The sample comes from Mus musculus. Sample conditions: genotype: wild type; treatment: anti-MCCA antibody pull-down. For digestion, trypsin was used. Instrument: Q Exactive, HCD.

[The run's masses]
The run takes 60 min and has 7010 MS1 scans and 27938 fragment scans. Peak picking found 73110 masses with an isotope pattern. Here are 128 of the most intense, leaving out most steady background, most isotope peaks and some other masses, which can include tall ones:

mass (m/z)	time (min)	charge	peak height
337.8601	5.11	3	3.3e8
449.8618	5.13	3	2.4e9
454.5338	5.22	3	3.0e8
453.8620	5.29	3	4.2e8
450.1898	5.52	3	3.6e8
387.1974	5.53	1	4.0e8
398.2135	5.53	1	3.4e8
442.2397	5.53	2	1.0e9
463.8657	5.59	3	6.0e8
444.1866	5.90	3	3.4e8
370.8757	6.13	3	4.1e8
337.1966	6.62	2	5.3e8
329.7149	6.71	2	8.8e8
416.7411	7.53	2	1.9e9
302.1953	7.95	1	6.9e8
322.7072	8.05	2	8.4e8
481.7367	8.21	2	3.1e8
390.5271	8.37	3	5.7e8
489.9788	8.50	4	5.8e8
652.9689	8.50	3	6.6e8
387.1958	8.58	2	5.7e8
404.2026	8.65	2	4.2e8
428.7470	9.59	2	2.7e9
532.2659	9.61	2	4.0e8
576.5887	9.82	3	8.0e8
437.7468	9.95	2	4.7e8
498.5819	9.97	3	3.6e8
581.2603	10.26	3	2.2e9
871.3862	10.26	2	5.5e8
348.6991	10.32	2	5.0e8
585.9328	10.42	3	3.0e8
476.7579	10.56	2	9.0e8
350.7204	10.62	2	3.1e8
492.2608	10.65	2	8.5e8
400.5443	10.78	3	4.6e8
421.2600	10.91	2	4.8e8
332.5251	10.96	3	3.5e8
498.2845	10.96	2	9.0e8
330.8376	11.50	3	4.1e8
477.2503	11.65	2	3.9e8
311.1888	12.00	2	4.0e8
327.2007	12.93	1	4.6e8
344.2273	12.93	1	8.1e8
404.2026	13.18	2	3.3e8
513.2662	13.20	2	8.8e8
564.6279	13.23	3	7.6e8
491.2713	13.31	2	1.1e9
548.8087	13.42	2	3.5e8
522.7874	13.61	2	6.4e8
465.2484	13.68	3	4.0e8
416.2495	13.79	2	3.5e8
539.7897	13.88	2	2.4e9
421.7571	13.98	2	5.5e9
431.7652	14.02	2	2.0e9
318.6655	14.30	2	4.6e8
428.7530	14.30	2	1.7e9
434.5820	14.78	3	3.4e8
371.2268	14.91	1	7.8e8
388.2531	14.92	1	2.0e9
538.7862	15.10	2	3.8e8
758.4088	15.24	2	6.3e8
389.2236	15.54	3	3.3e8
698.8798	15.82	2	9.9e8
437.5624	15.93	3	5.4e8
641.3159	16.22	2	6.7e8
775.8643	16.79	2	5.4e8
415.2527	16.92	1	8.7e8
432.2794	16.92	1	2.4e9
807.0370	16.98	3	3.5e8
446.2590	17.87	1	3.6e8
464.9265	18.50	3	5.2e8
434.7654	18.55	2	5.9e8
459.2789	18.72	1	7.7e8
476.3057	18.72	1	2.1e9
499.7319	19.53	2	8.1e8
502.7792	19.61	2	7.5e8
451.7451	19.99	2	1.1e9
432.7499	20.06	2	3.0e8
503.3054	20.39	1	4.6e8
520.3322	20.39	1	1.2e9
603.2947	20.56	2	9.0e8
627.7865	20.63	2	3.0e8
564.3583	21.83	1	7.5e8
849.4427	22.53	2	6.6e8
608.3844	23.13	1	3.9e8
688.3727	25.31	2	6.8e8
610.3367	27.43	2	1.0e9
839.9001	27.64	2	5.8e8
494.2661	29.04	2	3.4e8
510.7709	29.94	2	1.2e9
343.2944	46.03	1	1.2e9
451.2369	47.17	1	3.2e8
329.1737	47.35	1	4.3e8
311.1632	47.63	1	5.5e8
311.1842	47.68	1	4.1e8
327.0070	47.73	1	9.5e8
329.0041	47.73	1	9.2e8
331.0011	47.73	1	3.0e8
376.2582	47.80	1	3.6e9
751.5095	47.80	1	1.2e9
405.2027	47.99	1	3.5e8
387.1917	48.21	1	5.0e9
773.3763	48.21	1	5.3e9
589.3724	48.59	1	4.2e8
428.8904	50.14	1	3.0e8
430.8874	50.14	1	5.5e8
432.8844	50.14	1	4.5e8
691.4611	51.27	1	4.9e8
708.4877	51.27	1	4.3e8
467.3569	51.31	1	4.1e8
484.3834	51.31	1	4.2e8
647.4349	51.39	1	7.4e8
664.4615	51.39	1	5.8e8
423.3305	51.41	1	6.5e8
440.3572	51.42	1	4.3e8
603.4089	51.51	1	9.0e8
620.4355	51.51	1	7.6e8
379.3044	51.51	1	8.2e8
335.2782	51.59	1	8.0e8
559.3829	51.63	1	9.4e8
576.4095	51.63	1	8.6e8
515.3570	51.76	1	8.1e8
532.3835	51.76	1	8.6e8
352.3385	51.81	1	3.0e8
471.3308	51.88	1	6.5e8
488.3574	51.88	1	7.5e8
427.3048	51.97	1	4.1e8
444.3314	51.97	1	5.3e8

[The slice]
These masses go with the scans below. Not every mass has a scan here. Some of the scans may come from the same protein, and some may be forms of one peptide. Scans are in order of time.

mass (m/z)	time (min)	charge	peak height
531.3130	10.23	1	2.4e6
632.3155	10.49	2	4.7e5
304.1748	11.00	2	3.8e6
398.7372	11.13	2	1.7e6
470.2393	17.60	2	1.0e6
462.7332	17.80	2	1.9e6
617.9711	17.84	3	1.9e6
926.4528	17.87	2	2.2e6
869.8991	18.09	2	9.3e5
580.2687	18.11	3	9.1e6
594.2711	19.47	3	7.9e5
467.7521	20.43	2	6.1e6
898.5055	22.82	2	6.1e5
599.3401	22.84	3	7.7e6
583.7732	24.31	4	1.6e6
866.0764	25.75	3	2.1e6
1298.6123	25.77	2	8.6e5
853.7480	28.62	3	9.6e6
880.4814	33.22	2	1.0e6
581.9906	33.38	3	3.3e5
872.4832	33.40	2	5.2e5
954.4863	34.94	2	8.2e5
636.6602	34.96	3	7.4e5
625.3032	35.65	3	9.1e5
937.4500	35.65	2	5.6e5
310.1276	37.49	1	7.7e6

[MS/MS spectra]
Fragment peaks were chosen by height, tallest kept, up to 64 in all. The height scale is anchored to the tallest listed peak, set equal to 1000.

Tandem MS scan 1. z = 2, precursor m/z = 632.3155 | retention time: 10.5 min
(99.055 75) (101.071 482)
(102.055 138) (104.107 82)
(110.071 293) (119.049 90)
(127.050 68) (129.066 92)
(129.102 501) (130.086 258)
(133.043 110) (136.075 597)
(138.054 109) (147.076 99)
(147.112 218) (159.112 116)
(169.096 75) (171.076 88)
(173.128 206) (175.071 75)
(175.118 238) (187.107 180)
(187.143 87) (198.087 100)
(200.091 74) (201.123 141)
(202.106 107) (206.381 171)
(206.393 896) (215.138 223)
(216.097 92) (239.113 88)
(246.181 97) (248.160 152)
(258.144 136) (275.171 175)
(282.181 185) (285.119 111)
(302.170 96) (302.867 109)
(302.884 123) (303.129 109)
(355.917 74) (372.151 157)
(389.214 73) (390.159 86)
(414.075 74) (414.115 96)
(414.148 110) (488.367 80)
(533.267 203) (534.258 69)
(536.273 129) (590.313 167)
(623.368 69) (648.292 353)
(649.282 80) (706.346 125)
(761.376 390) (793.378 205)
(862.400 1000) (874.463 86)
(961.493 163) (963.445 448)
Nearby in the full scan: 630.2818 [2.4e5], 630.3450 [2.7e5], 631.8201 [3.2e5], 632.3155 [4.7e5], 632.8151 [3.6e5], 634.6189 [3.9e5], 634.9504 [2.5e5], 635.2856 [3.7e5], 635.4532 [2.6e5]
Best match: SSQSLLN[Deamidated]SGNQK (very likely)
From: Immunoglobulin kappa variable 8-28 (Igkv8-28, A0A0G2JE47)
Peak annotations: 129.102 -> y1-H2O, 101.071 -> immonium Q, 761.376 -> y7, 648.292 -> y6, 130.086 -> y1-NH3, 147.112 -> y1, 533.267 -> y5, 275.171 -> y2, 961.493 -> y9, 372.151 -> b4-H2O, 258.144 -> y2-NH3, 536.273 -> y10-H2O++, 285.119 -> b3-H2O, 303.129 -> b3, 147.076 -> a2, 874.463 -> y8, 390.159 -> b4, 175.071 -> b2, 389.214 -> y3

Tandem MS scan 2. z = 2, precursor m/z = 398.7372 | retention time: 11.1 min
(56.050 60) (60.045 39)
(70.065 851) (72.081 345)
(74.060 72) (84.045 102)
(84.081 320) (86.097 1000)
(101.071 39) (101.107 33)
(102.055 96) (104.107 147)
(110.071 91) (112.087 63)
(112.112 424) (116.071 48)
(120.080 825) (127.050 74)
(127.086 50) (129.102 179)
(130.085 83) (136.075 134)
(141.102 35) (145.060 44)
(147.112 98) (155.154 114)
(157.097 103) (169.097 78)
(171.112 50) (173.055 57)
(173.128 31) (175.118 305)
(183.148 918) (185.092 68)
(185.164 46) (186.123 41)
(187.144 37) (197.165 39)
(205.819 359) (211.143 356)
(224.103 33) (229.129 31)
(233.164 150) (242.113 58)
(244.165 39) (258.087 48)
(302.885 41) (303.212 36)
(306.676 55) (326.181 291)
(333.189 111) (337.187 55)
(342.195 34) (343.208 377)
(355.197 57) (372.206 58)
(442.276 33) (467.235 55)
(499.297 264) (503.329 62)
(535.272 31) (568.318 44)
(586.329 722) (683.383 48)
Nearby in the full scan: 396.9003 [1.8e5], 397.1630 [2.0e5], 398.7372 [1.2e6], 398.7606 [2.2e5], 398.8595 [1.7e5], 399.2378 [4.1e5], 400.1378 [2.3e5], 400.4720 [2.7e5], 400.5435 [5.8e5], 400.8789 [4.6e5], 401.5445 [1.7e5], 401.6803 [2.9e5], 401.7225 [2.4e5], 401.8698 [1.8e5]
Best match: unidentified

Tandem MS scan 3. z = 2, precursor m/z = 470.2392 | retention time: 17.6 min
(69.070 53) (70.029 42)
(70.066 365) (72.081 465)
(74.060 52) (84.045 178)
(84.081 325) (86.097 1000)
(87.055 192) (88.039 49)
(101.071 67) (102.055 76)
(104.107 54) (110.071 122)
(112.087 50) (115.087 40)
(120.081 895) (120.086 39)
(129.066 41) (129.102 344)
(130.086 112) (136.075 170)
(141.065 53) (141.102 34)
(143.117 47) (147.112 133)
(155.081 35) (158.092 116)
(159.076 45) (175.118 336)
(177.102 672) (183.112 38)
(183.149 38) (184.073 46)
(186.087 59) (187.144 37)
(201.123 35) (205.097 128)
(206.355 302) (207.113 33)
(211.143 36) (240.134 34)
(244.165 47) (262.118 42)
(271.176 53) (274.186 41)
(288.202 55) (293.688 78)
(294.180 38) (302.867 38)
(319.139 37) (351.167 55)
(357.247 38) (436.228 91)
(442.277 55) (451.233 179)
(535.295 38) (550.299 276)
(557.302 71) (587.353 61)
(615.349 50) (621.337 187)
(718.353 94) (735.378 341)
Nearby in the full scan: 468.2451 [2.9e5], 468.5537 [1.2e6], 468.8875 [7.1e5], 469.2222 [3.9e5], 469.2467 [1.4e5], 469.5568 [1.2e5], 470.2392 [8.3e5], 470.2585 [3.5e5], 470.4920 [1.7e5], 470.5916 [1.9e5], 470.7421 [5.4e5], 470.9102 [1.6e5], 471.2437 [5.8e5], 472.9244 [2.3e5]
Best match: GFNAVM[Dioxidation]IR (very likely)
From: Mitochondrial carnitine/acylcarnitine carrier protein (Slc25a20, Q9Z2Z6)
Peak annotations: 86.097 -> immonium L/I, 120.081 -> immonium F, 177.102 -> a2, 72.081 -> immonium V, 735.378 -> y6, 175.118 -> y1, 550.299 -> y4, 87.055 -> immonium N, 621.337 -> y5, 451.233 -> y3, 205.097 -> b2, 158.092 -> y1-NH3, 718.353 -> y6-NH3, 186.087 -> internal NA, 288.202 -> y2, 271.176 -> y2-NH3, 112.087 -> immonium R-NH3, 262.118 -> internal FN, 319.139 -> b3

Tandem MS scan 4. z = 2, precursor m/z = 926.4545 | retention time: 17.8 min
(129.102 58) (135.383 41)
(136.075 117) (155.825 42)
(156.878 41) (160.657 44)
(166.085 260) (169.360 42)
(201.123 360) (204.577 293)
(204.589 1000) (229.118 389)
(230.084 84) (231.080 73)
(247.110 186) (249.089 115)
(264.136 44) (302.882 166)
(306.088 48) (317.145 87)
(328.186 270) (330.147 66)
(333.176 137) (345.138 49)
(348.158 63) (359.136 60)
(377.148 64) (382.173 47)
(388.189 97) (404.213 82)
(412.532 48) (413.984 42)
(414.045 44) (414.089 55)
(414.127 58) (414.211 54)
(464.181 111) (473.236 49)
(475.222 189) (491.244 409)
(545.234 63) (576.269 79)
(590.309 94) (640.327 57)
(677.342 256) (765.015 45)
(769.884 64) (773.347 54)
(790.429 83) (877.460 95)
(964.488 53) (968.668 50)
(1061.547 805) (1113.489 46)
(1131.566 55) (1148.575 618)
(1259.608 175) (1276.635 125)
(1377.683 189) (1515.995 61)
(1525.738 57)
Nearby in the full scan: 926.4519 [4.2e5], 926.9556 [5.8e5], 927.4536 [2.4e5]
Best match: DIVM[Oxidation]TQSPSSLSVSAGEK (near certain)
From: Immunoglobulin kappa variable 8-28 (Igkv8-28, A0A0G2JE47)
Peak annotations: 1061.547 -> y11, 1148.575 -> y12, 491.244 -> y5, 229.118 -> b2, 201.123 -> a2, 328.186 -> b3, 677.342 -> y7, 1377.683 -> y14, 475.222 -> b4, 247.110 -> internal VM[Oxidation], 1259.608 -> y13-NH3, 333.176 -> y3, 1276.635 -> y13, 249.089 -> internal M[Oxidation]T, 464.181 -> internal M[Oxidation]TQS, 877.460 -> y9, 590.309 -> y6, 317.145 -> internal TQS, 790.429 -> y8, 404.213 -> y4, 576.269 -> b5, 231.080 -> internal M[Oxidation]T-H2O, 330.147 -> internal VM[Oxidation]T-H2O, 377.148 -> internal M[Oxidation]TQ, 348.158 -> internal VM[Oxidation]T, 359.136 -> internal M[Oxidation]TQ-H2O, 129.102 -> y1-H2O, 640.327 -> b6-CH4SO, 773.347 -> b7-H2O, 964.488 -> y10, 345.138 -> internal SAGE, 473.236 -> y5-H2O

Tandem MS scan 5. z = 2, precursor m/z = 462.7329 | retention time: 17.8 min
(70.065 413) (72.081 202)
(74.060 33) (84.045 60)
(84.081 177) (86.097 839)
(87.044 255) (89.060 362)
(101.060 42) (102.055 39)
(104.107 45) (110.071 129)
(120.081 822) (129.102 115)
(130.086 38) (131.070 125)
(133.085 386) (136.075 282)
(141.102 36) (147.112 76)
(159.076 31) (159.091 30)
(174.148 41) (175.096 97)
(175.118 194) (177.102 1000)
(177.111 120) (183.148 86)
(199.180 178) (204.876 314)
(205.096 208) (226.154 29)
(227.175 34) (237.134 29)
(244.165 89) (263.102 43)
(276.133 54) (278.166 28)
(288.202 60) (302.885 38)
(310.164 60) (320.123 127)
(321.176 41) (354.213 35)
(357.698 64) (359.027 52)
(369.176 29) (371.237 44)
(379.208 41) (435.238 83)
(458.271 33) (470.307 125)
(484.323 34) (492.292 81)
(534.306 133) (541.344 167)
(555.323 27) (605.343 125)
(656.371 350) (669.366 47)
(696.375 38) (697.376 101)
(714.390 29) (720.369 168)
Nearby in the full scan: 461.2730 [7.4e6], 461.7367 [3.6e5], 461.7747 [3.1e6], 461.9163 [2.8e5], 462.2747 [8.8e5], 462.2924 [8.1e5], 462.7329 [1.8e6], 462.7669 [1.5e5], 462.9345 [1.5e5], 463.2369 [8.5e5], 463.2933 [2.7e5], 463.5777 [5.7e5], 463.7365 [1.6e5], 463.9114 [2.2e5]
Relative to scan 3, the neutral mass is about 15.01 Da lighter. The peaks in common include scan 3's b2, y1 and y2. Shifted by that mass: scan 3's y6 to 720.369.
Best match: GFN[Deamidated]AVM[Oxidation]IR (very likely)
From: Mitochondrial carnitine/acylcarnitine carrier protein (Slc25a20, Q9Z2Z6)
Peak annotations: 177.102 -> a2, 86.097 -> immonium L/I, 120.081 -> immonium F, 656.371 -> y6-CH4SO, 205.096 -> b2, 72.081 -> immonium V, 175.118 -> y1, 720.369 -> y6, 541.344 -> y5-CH4SO, 534.306 -> y4, 320.123 -> b3, 605.343 -> y5, 470.307 -> y4-CH4SO, 435.238 -> y3, 288.202 -> y2, 371.237 -> y3-CH4SO, 263.102 -> internal FN[Deamidated]

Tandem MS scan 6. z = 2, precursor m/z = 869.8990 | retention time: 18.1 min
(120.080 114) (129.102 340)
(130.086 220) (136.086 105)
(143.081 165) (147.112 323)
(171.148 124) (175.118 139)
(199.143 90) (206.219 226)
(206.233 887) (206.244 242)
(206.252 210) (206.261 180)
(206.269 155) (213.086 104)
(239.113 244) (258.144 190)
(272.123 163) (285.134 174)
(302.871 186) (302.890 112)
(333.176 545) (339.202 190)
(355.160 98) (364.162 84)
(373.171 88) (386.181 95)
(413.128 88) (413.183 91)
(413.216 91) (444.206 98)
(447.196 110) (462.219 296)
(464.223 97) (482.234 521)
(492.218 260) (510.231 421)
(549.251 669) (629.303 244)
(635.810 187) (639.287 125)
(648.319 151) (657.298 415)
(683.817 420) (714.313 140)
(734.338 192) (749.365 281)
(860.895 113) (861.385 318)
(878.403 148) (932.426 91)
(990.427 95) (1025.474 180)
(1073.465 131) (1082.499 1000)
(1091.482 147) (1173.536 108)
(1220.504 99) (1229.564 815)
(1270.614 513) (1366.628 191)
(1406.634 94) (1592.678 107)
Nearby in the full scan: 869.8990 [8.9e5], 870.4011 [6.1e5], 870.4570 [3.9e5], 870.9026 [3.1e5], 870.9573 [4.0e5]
Best match: AAETHFGFETVSEGEK (near certain)
From: 2-methoxy-6-polyprenyl-1,4-benzoquinol methylase, mitochondrial (Coq5, Q9CXI0)
Peak annotations: 1082.499 -> y10, 1229.564 -> y11, 549.251 -> y5, 333.176 -> y3, 482.234 -> a5, 510.231 -> b5, 683.817 -> y12++, 657.298 -> b6, 129.102 -> y1-H2O, 147.112 -> y1, 861.385 -> b8, 462.219 -> y4, 749.365 -> y7, 492.218 -> b5-H2O, 239.113 -> internal TH, 629.303 -> a6, 130.086 -> y1-NH3, 734.338 -> y13++, 1366.628 -> y12, 258.144 -> y2-H2O, 1025.474 -> y9, 285.134 -> internal HF, 143.081 -> b2, 272.123 -> b3, 648.319 -> y6, 878.403 -> y8, 1091.482 -> b10, 714.313 -> b7, 1073.465 -> b10-H2O, 639.287 -> b12++, 120.080 -> immonium F, 860.895 -> precursor-H2O++, 1592.678 -> b15, 444.206 -> y4-H2O, 355.160 -> b4-H2O, 990.427 -> b9, 386.181 -> internal THF, 373.171 -> b4

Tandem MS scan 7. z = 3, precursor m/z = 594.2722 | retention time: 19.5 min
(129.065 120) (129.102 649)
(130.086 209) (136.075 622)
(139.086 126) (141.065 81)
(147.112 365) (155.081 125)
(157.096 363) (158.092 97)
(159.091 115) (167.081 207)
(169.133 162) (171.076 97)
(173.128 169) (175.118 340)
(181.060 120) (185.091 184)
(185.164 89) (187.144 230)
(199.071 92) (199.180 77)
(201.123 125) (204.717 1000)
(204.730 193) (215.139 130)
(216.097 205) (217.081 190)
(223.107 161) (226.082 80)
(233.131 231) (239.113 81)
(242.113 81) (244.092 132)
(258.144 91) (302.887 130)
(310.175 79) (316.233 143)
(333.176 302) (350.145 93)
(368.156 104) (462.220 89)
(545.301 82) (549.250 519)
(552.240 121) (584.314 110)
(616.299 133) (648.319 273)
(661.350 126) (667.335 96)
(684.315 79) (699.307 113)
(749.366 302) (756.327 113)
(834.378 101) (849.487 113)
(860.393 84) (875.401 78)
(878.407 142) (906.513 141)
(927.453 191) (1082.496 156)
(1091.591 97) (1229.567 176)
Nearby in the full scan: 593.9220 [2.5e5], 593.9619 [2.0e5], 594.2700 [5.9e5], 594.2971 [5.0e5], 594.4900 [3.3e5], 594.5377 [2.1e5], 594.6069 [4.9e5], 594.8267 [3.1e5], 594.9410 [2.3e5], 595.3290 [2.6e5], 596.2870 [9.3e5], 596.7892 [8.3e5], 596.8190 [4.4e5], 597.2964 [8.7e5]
Against scan 6, this peptide measures about 42.01 Da heavier. Recurring here: that scan's y3, y4, y5, y6, y7, y8, y10 and y11. Shifted by that mass: scan 6's b2 to 185.091, b5 to 552.240, b6 to 699.307, b7 to 756.327.
Best match: [Acetyl]-AAETHFGFETVSEGEK (very likely)
From: 2-methoxy-6-polyprenyl-1,4-benzoquinol methylase, mitochondrial (Coq5, Q9CXI0)
Peak annotations: 129.102 -> y1-H2O, 549.250 -> y5, 147.112 -> y1, 157.096 -> a2, 749.366 -> y7, 333.176 -> y3, 648.319 -> y6, 130.086 -> y1-NH3, 167.081 -> b2-H2O, 185.091 -> b2, 1229.567 -> y11, 1082.496 -> y10, 878.407 -> y8, 552.240 -> b5, 756.327 -> b7, 699.307 -> b6, 368.156 -> internal ETH, 834.378 -> y15++, 350.145 -> internal ETH-H2O, 258.144 -> y2-H2O, 462.220 -> y4, 860.393 -> y8-H2O

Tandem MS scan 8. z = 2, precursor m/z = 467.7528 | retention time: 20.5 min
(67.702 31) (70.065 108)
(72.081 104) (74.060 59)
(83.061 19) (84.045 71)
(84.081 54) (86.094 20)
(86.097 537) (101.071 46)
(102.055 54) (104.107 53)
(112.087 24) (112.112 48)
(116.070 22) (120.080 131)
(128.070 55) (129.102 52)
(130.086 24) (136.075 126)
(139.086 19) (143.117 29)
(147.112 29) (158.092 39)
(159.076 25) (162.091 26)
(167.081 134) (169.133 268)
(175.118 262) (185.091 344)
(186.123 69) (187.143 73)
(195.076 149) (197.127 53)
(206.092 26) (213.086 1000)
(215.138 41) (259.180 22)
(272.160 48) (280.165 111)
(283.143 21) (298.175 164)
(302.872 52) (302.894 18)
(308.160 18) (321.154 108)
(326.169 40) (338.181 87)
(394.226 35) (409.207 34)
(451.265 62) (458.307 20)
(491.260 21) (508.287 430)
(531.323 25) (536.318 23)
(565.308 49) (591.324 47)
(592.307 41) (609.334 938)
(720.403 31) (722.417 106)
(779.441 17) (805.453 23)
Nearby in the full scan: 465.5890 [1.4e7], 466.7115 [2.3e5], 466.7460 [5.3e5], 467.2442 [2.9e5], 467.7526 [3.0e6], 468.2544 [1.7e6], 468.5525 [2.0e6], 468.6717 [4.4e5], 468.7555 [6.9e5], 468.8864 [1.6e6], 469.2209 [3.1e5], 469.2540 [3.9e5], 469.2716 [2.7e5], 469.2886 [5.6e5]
Best match: [Delta:H(2)C(2)]-EGITGLYR (likely)
From: Mitochondrial carnitine/acylcarnitine carrier protein (Slc25a20, Q9Z2Z6) (or a close relative), if the peptide is right
Peak annotations: 213.086 -> b2, 609.334 -> y5, 86.097 -> immonium L/I, 508.287 -> y4, 185.091 -> a2, 175.118 -> y1, 298.175 -> a3, 195.076 -> b2-H2O, 136.075 -> immonium Y, 321.154 -> y2-NH3, 722.417 -> y6, 338.181 -> y2, 187.143 -> internal IT-CO, 84.045 -> immonium E-H2O, 451.265 -> y3, 74.060 -> immonium T, 128.070 -> a1, 102.055 -> immonium E, 197.127 -> internal IT-H2O, 272.160 -> internal GIT, 591.324 -> y5-H2O, 592.307 -> y5-NH3, 215.138 -> internal IT, 326.169 -> b3, 158.092 -> y1-NH3, 409.207 -> b4-H2O, 159.076 -> internal TG, 112.087 -> immonium R-NH3, 491.260 -> y4-NH3, 308.160 -> b3-H2O, 779.441 -> y7

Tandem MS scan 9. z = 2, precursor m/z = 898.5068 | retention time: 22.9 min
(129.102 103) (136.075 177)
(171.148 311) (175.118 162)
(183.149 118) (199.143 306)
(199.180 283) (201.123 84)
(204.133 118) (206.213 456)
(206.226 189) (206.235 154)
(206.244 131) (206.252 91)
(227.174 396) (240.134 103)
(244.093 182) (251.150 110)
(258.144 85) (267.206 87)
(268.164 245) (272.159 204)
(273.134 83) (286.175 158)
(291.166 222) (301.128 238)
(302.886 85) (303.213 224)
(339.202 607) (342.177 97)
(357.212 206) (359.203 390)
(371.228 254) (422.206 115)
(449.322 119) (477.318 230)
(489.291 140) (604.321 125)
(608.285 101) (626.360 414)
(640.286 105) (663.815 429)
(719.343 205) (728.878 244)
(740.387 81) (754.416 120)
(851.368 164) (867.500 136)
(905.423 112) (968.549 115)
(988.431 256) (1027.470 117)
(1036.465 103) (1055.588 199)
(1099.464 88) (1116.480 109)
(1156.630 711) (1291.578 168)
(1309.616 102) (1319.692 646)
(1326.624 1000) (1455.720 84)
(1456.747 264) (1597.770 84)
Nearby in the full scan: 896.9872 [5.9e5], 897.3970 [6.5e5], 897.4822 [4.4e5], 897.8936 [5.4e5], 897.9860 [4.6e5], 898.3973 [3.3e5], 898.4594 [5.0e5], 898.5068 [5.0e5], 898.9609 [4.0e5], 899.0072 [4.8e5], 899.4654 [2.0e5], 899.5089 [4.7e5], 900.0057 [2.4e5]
Best match: LLIHYTSTLQPGIPSR (near certain)
From: Immunoglobulin kappa chain variable 19-93 (Igkv19-93, A0A0G2JFZ3)
Peak annotations: 1156.630 -> y11, 1319.692 -> y12, 339.202 -> internal LQP, 626.360 -> y6, 227.174 -> b2, 359.203 -> y3, 199.180 -> a2, 1456.747 -> y13, 268.164 -> internal PGI, 728.878 -> y13++, 477.318 -> b4, 1055.588 -> y10, 136.075 -> immonium Y, 175.118 -> y1, 867.500 -> y8, 754.416 -> y7, 449.322 -> a4, 968.549 -> y9, 342.177 -> y3-NH3

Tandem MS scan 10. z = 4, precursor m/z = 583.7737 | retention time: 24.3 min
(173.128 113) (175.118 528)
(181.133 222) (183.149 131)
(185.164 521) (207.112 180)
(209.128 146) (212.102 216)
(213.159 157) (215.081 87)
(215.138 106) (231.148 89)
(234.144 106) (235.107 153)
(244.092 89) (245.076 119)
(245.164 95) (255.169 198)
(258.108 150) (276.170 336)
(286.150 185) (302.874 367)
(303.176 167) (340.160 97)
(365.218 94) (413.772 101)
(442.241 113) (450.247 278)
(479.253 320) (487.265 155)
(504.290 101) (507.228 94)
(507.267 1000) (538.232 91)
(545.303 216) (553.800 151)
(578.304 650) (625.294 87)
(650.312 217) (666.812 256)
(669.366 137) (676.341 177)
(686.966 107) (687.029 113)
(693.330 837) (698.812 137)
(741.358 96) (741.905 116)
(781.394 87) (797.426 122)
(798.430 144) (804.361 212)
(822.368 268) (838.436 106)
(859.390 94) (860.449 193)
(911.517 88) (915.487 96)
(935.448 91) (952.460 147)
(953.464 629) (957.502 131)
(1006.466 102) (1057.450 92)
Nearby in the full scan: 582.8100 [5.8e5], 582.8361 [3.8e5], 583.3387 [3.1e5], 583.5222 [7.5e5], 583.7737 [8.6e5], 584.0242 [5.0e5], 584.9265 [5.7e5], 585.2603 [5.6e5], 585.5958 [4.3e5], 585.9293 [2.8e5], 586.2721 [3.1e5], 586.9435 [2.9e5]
Best match: KFPNQEDFKDM[Oxidation]IEDAGFQR via the M+1 peak (near certain)
From: 2-methoxy-6-polyprenyl-1,4-benzoquinol methylase, mitochondrial (Coq5, Q9CXI0)
Peak annotations: 507.267 -> y4, 693.330 -> y6, 578.304 -> y5, 175.118 -> y1, 276.170 -> b2, 450.247 -> y3, 822.368 -> y7, 212.102 -> internal PN, 804.361 -> y7-H2O, 286.150 -> y2-NH3, 303.176 -> y2, 487.265 -> b4, 258.108 -> internal QE, 698.812 -> b11++, 245.076 -> internal ED, 1006.466 -> b8, 340.160 -> internal PNQ, 859.390 -> b7, 538.232 -> internal FKDM[Oxidation], 935.448 -> y8, 244.092 -> internal DAG, 625.294 -> b10++

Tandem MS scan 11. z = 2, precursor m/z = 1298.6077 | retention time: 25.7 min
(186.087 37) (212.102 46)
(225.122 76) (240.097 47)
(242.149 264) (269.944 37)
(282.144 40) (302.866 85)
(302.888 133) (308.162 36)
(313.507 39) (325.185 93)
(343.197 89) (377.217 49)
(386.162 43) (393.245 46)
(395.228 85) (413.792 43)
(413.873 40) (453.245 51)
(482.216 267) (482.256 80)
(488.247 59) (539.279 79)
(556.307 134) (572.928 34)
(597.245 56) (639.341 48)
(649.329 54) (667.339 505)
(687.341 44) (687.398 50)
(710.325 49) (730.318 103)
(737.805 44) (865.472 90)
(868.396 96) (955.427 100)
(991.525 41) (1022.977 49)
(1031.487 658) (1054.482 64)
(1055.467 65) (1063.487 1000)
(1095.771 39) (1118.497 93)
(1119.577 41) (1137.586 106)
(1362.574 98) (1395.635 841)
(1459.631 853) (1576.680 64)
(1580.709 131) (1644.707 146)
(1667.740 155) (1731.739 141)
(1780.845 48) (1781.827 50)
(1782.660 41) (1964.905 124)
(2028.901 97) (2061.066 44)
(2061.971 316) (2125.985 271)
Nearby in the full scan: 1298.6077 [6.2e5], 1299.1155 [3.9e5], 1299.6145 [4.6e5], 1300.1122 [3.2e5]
Best match: LQTQPPSLSGQPPM[Oxidation]YSGTLDC[Carbamidomethyl]FR (near certain)
From: Mitochondrial carnitine/acylcarnitine carrier protein (Slc25a20, Q9Z2Z6)
Peak annotations: 1063.487 -> y19++, 1459.631 -> y12, 1395.635 -> y12-CH4SO, 1031.487 -> y19-CH4SO++, 2061.971 -> y19-CH4SO, 482.216 -> y3, 242.149 -> b2, 1667.740 -> y15-CH4SO, 1644.707 -> y14, 1731.739 -> y15, 1580.709 -> y14-CH4SO, 1964.905 -> y18-CH4SO, 1137.586 -> b11, 730.318 -> y12++, 955.427 -> y8, 1362.574 -> y11, 2028.901 -> y18, 868.396 -> y7, 325.185 -> b3-H2O, 1118.497 -> y9, 865.472 -> b8, 343.197 -> b3, 395.228 -> internal PPSL, 482.256 -> internal PPSLS, 539.279 -> internal PPSLSG, 225.122 -> b2-NH3, 1054.482 -> y19-H2O++, 597.245 -> y4, 453.245 -> b4-H2O, 710.325 -> y5, 991.525 -> b10-H2O, 1119.577 -> b11-H2O, 282.144 -> internal PPS, 186.087 -> internal GQ

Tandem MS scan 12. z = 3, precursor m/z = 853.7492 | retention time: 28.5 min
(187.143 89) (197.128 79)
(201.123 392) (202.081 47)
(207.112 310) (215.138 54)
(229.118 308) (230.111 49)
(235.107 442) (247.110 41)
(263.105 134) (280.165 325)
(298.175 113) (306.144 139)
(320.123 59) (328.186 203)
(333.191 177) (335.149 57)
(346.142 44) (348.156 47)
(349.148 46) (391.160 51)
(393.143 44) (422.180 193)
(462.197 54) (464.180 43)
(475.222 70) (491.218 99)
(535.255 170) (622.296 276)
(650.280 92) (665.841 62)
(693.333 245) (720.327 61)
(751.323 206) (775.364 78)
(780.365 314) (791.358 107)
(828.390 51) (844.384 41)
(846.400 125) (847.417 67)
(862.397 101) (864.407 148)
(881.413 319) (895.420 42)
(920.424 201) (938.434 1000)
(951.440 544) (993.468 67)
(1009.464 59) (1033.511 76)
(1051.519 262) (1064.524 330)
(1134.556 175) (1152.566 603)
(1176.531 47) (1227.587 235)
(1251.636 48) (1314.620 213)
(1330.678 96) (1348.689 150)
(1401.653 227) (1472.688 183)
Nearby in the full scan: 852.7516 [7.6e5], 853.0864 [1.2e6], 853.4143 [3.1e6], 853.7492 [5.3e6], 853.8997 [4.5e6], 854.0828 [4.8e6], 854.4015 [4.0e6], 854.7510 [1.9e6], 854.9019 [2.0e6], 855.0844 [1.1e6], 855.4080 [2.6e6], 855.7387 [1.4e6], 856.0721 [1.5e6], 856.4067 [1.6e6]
Best match: no reliable match

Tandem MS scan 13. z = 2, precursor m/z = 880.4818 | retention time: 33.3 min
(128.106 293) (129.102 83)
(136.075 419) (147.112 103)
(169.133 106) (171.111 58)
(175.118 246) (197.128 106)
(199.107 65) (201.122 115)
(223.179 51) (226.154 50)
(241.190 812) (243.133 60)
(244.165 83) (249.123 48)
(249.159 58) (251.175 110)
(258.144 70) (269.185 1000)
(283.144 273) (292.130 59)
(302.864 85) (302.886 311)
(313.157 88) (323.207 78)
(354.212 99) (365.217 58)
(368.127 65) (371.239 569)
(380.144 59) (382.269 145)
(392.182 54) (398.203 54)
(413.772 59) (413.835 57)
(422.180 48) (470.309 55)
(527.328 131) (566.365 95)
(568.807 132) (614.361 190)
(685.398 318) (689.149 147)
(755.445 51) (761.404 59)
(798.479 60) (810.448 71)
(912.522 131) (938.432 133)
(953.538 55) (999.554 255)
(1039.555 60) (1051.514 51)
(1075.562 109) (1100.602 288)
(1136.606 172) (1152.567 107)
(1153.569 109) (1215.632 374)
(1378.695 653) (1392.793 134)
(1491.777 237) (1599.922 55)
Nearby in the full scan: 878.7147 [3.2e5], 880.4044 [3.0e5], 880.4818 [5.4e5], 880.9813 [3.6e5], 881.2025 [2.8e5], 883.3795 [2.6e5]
Best match: [Acetyl]-LLIYDTSNLASGVPVR (likely)
From: a variant or close relative of Ig-like domain-containing protein (Q5XFY8), if the peptide is right
Peak annotations: 269.185 -> b2, 241.190 -> a2, 1378.695 -> y13, 371.239 -> y3, 136.075 -> immonium Y, 1215.632 -> y12, 685.398 -> y7, 128.106 -> a1, 1100.602 -> y11, 999.554 -> y10, 175.118 -> y1, 1491.777 -> y14, 614.361 -> y6, 382.269 -> b3, 527.328 -> y5, 912.522 -> y9, 251.175 -> b2-H2O, 1075.562 -> b9, 169.133 -> internal VP-CO, 197.128 -> internal VP, 354.212 -> y3-NH3, 798.479 -> y8, 761.404 -> b6, 380.144 -> internal YDT, 470.309 -> y4, 392.182 -> internal IYD

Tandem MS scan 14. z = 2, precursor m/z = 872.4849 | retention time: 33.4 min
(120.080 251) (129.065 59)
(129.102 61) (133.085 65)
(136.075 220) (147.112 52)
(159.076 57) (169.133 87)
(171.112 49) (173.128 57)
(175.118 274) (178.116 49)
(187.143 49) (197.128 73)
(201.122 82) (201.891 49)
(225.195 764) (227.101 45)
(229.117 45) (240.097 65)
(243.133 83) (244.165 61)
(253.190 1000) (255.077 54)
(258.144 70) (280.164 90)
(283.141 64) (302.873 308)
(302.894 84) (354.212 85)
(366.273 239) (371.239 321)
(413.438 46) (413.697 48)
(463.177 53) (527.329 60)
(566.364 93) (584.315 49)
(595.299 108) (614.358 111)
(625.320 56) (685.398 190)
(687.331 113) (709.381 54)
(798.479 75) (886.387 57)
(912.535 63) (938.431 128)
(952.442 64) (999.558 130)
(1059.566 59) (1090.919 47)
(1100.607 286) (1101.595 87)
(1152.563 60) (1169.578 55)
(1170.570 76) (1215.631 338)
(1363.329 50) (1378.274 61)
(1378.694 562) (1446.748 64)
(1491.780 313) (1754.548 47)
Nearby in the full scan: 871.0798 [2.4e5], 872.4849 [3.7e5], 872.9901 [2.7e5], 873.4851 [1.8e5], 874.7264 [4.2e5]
Best match: [Delta:H(2)C(2)]-LLIYDTSNLASGVPVR (very likely)
From: a variant or close relative of Ig-like domain-containing protein (Q5XFY8)
Peak annotations: 253.190 -> b2, 225.195 -> a2, 1378.694 -> y13, 1215.631 -> y12, 371.239 -> y3, 1491.780 -> y14, 1100.607 -> y11, 175.118 -> y1, 366.273 -> b3, 136.075 -> immonium Y, 685.398 -> y7, 999.558 -> y10, 614.358 -> y6, 169.133 -> internal VP-CO, 354.212 -> y3-NH3, 798.479 -> y8, 197.128 -> internal VP, 527.329 -> y5, 1059.566 -> b9, 159.076 -> internal AS

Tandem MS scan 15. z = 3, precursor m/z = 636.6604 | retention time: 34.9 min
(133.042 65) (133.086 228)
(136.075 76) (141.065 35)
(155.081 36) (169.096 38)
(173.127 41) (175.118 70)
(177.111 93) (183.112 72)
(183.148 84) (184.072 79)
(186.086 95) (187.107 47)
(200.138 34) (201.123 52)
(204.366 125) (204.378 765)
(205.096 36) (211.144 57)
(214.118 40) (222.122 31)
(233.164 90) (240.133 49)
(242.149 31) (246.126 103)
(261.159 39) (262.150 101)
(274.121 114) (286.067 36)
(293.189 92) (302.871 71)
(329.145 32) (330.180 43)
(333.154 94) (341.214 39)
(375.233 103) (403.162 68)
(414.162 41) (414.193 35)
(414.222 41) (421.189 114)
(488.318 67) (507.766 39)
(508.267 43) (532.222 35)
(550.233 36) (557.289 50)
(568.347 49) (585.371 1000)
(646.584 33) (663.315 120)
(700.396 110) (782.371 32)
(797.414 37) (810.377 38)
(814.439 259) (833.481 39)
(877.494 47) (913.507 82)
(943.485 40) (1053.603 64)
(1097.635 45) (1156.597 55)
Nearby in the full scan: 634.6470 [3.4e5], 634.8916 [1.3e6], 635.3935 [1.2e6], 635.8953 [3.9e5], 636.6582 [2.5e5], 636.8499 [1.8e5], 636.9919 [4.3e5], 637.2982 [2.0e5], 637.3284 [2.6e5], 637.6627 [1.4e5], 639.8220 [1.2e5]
Best match: FLC[Carbamidomethyl]LEFGQVNDPLISR (near certain)
From: 2-methoxy-6-polyprenyl-1,4-benzoquinol methylase, mitochondrial (Coq5, Q9CXI0)
Peak annotations: 585.371 -> y5, 814.439 -> y7, 663.315 -> b5, 274.121 -> internal LC[Carbamidomethyl], 421.189 -> b3, 700.396 -> y6, 375.233 -> y3, 246.126 -> internal LC[Carbamidomethyl]-CO, 262.150 -> y2, 186.086 -> internal GQ, 333.154 -> internal FGQ, 293.189 -> y5++, 233.164 -> a2, 183.148 -> internal PL-CO, 913.507 -> y8, 183.112 -> internal IS-H2O, 175.118 -> y1, 403.162 -> internal C[Carbamidomethyl]LE, 488.318 -> y4, 133.042 -> immonium C(cam), 211.144 -> internal PL, 201.123 -> internal IS, 568.347 -> y5-NH3, 173.127 -> internal IS-CO, 214.118 -> internal VN, 261.159 -> b2, 810.377 -> b6, 797.414 -> y7-NH3, 205.096 -> internal FG, 550.233 -> internal C[Carbamidomethyl]LEF, 329.145 -> internal VND

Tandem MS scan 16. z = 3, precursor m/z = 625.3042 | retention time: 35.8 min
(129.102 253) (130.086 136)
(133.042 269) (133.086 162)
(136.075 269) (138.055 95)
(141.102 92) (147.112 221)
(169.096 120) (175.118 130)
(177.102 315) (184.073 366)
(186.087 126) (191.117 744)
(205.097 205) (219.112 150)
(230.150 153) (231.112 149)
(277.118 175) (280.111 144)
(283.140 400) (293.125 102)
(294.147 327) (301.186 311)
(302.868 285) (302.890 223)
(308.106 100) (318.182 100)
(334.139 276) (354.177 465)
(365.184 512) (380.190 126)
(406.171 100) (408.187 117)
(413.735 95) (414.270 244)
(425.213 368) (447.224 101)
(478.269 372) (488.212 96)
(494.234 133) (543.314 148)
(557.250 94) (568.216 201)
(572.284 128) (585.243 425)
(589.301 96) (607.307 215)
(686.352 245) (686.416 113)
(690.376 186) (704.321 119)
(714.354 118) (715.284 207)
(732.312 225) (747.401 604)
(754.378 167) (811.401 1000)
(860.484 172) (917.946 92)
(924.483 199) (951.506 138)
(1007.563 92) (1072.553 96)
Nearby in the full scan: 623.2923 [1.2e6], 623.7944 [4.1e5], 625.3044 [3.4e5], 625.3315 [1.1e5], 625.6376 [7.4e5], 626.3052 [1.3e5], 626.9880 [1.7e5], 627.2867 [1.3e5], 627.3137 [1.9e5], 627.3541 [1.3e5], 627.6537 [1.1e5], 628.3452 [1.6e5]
Best match: AFPANAAC[Carbamidomethyl]FLGFEIAM[Oxidation]K (near certain)
From: Mitochondrial carnitine/acylcarnitine carrier protein (Slc25a20, Q9Z2Z6)
Peak annotations: 811.401 -> y7, 191.117 -> a2, 747.401 -> y7-CH4SO, 365.184 -> y3, 354.177 -> internal PANA, 585.243 -> internal PANAAC[Carbamidomethyl], 283.140 -> internal PAN, 478.269 -> y4, 425.213 -> internal PANAA, 294.147 -> y2, 301.186 -> y3-CH4SO, 334.139 -> internal GFE, 133.042 -> immonium C(cam), 129.102 -> y1-H2O, 414.270 -> y4-CH4SO, 147.112 -> y1, 607.307 -> y5, 924.483 -> y8, 690.376 -> y6-CH4SO, 277.118 -> y2-NH3, 860.484 -> y8-CH4SO, 754.378 -> y6, 230.150 -> y2-CH4SO, 219.112 -> b2, 543.314 -> y5-CH4SO, 130.086 -> y1-NH3, 572.284 -> b6, 447.224 -> internal LGFE, 318.182 -> internal FLG, 589.301 -> y5-H2O

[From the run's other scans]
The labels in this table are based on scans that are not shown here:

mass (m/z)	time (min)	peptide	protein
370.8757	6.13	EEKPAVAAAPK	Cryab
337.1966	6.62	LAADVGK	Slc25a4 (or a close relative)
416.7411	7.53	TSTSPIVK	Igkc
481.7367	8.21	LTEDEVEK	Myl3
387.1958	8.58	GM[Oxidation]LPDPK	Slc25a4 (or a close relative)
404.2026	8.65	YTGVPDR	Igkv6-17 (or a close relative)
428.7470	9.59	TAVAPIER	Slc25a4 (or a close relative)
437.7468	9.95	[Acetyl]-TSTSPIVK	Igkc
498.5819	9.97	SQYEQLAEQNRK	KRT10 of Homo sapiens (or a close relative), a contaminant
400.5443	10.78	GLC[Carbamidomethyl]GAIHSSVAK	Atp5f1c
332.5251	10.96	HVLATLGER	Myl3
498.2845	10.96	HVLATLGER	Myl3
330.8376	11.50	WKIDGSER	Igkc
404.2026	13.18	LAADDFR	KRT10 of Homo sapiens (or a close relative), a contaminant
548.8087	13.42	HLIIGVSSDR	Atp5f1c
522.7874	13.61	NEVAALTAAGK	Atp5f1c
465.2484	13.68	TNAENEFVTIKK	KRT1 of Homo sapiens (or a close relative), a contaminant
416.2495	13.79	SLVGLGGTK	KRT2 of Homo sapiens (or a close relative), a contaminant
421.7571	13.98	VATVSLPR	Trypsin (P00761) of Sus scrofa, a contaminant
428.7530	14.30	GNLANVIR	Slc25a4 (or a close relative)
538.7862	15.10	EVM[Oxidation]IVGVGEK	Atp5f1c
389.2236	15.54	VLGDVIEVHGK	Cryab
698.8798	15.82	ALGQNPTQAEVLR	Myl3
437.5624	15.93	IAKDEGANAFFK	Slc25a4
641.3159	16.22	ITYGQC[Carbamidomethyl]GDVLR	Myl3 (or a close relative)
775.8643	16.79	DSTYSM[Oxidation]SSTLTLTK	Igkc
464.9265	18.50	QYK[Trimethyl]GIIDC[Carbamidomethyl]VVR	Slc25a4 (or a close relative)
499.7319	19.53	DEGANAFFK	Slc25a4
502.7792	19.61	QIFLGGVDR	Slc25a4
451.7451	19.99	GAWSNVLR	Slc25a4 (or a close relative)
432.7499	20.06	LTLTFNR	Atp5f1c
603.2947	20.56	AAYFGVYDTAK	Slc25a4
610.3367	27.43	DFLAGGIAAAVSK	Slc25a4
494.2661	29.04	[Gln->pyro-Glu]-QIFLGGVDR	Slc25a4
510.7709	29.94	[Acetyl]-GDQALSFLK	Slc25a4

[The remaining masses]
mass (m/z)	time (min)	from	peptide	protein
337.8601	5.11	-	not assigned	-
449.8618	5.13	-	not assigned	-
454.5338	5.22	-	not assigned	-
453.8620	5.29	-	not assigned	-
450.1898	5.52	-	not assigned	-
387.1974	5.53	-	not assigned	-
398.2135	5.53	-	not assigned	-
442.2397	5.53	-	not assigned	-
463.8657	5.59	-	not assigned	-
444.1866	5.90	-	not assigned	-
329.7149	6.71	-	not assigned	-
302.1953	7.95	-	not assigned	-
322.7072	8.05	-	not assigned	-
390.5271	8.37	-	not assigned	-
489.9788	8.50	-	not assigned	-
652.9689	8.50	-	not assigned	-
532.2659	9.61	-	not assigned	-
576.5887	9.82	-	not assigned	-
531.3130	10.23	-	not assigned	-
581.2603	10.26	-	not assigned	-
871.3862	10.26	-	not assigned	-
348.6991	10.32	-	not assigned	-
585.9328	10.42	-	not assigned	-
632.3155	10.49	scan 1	SSQSLLN[Deamidated]SGNQK	Igkv8-28
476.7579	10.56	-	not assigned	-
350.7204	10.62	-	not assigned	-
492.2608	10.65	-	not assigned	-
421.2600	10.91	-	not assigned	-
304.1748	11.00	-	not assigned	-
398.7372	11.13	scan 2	not assigned	-
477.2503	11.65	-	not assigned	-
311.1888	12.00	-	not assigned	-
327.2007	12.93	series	likely a PEG-type polymer or detergent, in a series 44.026 Da apart in neutral mass	-
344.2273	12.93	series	likely a PEG-type polymer or detergent, in a series 44.026 Da apart in neutral mass	-
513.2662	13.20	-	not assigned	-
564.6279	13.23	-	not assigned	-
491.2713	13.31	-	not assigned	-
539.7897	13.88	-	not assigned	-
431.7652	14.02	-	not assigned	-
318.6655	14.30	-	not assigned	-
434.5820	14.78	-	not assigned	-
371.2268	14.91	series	likely a PEG-type polymer or detergent, in a series 44.026 Da apart in neutral mass	-
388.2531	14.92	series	likely a PEG-type polymer or detergent, in a series 44.026 Da apart in neutral mass	-
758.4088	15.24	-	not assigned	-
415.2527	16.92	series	likely a PEG-type polymer or detergent, in a series 44.026 Da apart in neutral mass	-
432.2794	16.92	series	likely a PEG-type polymer or detergent, in a series 44.026 Da apart in neutral mass	-
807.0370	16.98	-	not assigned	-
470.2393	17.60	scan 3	GFNAVM[Dioxidation]IR	Slc25a20
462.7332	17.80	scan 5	GFN[Deamidated]AVM[Oxidation]IR	Slc25a20
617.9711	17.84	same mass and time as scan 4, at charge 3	DIVM[Oxidation]TQSPSSLSVSAGEK	Igkv8-28
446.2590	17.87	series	likely a PEG-type polymer or detergent, in a series 44.026 Da apart in neutral mass	-
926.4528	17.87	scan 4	DIVM[Oxidation]TQSPSSLSVSAGEK	Igkv8-28
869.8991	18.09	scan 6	AAETHFGFETVSEGEK	Coq5
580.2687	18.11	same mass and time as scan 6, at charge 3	AAETHFGFETVSEGEK	Coq5
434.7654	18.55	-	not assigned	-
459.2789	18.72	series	likely a PEG-type polymer or detergent, in a series 44.026 Da apart in neutral mass	-
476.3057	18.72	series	likely a PEG-type polymer or detergent, in a series 44.026 Da apart in neutral mass	-
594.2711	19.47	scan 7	[Acetyl]-AAETHFGFETVSEGEK	Coq5
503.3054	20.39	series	likely a PEG-type polymer or detergent, in a series 44.026 Da apart in neutral mass	-
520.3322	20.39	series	likely a PEG-type polymer or detergent, in a series 44.026 Da apart in neutral mass	-
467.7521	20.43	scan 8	[Delta:H(2)C(2)]-EGITGLYR (uncertain)	Slc25a20 (or a close relative), if the peptide is right
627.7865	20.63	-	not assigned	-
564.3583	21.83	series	likely a PEG-type polymer or detergent, in a series 44.026 Da apart in neutral mass	-
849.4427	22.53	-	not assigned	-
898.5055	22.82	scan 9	LLIHYTSTLQPGIPSR	Igkv19-93
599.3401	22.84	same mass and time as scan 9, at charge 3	LLIHYTSTLQPGIPSR	Igkv19-93
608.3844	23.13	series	likely a PEG-type polymer or detergent, in a series 44.026 Da apart in neutral mass	-
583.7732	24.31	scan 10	KFPNQEDFKDM[Oxidation]IEDAGFQR via the M+1 peak	Coq5
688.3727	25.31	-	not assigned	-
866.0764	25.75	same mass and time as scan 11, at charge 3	LQTQPPSLSGQPPM[Oxidation]YSGTLDC[Carbamidomethyl]FR	Slc25a20
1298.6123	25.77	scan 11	LQTQPPSLSGQPPM[Oxidation]YSGTLDC[Carbamidomethyl]FR	Slc25a20
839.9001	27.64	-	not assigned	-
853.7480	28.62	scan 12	not assigned	-
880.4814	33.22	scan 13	[Acetyl]-LLIYDTSNLASGVPVR (uncertain)	a variant or close relative of Ig-like domain-containing protein (Q5XFY8), if the peptide is right
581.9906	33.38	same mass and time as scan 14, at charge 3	[Delta:H(2)C(2)]-LLIYDTSNLASGVPVR	a variant or close relative of Ig-like domain-containing protein (Q5XFY8)
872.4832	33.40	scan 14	[Delta:H(2)C(2)]-LLIYDTSNLASGVPVR	a variant or close relative of Ig-like domain-containing protein (Q5XFY8)
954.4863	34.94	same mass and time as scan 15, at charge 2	FLC[Carbamidomethyl]LEFGQVNDPLISR	Coq5
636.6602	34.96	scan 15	FLC[Carbamidomethyl]LEFGQVNDPLISR	Coq5
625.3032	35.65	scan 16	AFPANAAC[Carbamidomethyl]FLGFEIAM[Oxidation]K	Slc25a20
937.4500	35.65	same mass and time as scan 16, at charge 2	AFPANAAC[Carbamidomethyl]FLGFEIAM[Oxidation]K	Slc25a20
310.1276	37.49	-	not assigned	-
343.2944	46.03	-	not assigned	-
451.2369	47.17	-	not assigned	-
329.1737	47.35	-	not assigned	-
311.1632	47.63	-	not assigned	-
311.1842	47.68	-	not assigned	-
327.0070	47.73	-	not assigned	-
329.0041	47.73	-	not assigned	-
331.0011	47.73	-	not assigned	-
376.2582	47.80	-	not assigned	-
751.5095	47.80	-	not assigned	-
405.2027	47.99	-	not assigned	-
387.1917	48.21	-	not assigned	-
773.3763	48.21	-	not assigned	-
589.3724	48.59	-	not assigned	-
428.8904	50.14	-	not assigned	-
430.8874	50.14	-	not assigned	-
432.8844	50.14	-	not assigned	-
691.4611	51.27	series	likely a PEG-type polymer or detergent, in a series 44.026 Da apart in neutral mass	-
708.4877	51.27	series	likely a PEG-type polymer or detergent, in a series 44.026 Da apart in neutral mass	-
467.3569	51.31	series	likely a PEG-type polymer or detergent, in a series 44.026 Da apart in neutral mass	-
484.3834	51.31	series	likely a PEG-type polymer or detergent, in a series 44.026 Da apart in neutral mass	-
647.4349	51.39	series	likely a PEG-type polymer or detergent, in a series 44.026 Da apart in neutral mass	-
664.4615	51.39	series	likely a PEG-type polymer or detergent, in a series 44.026 Da apart in neutral mass	-
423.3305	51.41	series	likely a PEG-type polymer or detergent, in a series 44.026 Da apart in neutral mass	-
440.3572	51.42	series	likely a PEG-type polymer or detergent, in a series 44.026 Da apart in neutral mass	-
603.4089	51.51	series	likely a PEG-type polymer or detergent, in a series 44.026 Da apart in neutral mass	-
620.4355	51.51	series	likely a PEG-type polymer or detergent, in a series 44.026 Da apart in neutral mass	-
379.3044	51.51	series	likely a PEG-type polymer or detergent, in a series 44.026 Da apart in neutral mass	-
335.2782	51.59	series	likely a PEG-type polymer or detergent, in a series 44.026 Da apart in neutral mass	-
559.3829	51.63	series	likely a PEG-type polymer or detergent, in a series 44.026 Da apart in neutral mass	-
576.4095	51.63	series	likely a PEG-type polymer or detergent, in a series 44.026 Da apart in neutral mass	-
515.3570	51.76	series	likely a PEG-type polymer or detergent, in a series 44.026 Da apart in neutral mass	-
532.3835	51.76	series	likely a PEG-type polymer or detergent, in a series 44.026 Da apart in neutral mass	-
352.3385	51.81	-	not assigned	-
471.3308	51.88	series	likely a PEG-type polymer or detergent, in a series 44.026 Da apart in neutral mass	-
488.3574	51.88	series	likely a PEG-type polymer or detergent, in a series 44.026 Da apart in neutral mass	-
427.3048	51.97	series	likely a PEG-type polymer or detergent, in a series 44.026 Da apart in neutral mass	-
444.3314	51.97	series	likely a PEG-type polymer or detergent, in a series 44.026 Da apart in neutral mass	-

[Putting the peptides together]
- Scans 1 and 4: 2 peptides of Immunoglobulin kappa variable 8-28 (Igkv8-28, A0A0G2JE47). These scans cover residues 21-38 and 45-56 of its 121 residues.
- Scans 3, 5, 11 and 16: 3 peptides of Mitochondrial carnitine/acylcarnitine carrier protein (Slc25a20, Q9Z2Z6). These scans cover residues 38-60 and 268-292 of its 301 residues. Scan 8 may belong here too.
- Scans 6, 7, 10 and 15: 3 peptides of 2-methoxy-6-polyprenyl-1,4-benzoquinol methylase, mitochondrial (Coq5, Q9CXI0). These scans cover residues 49-64, 242-257 and 290-308 of its 327 residues.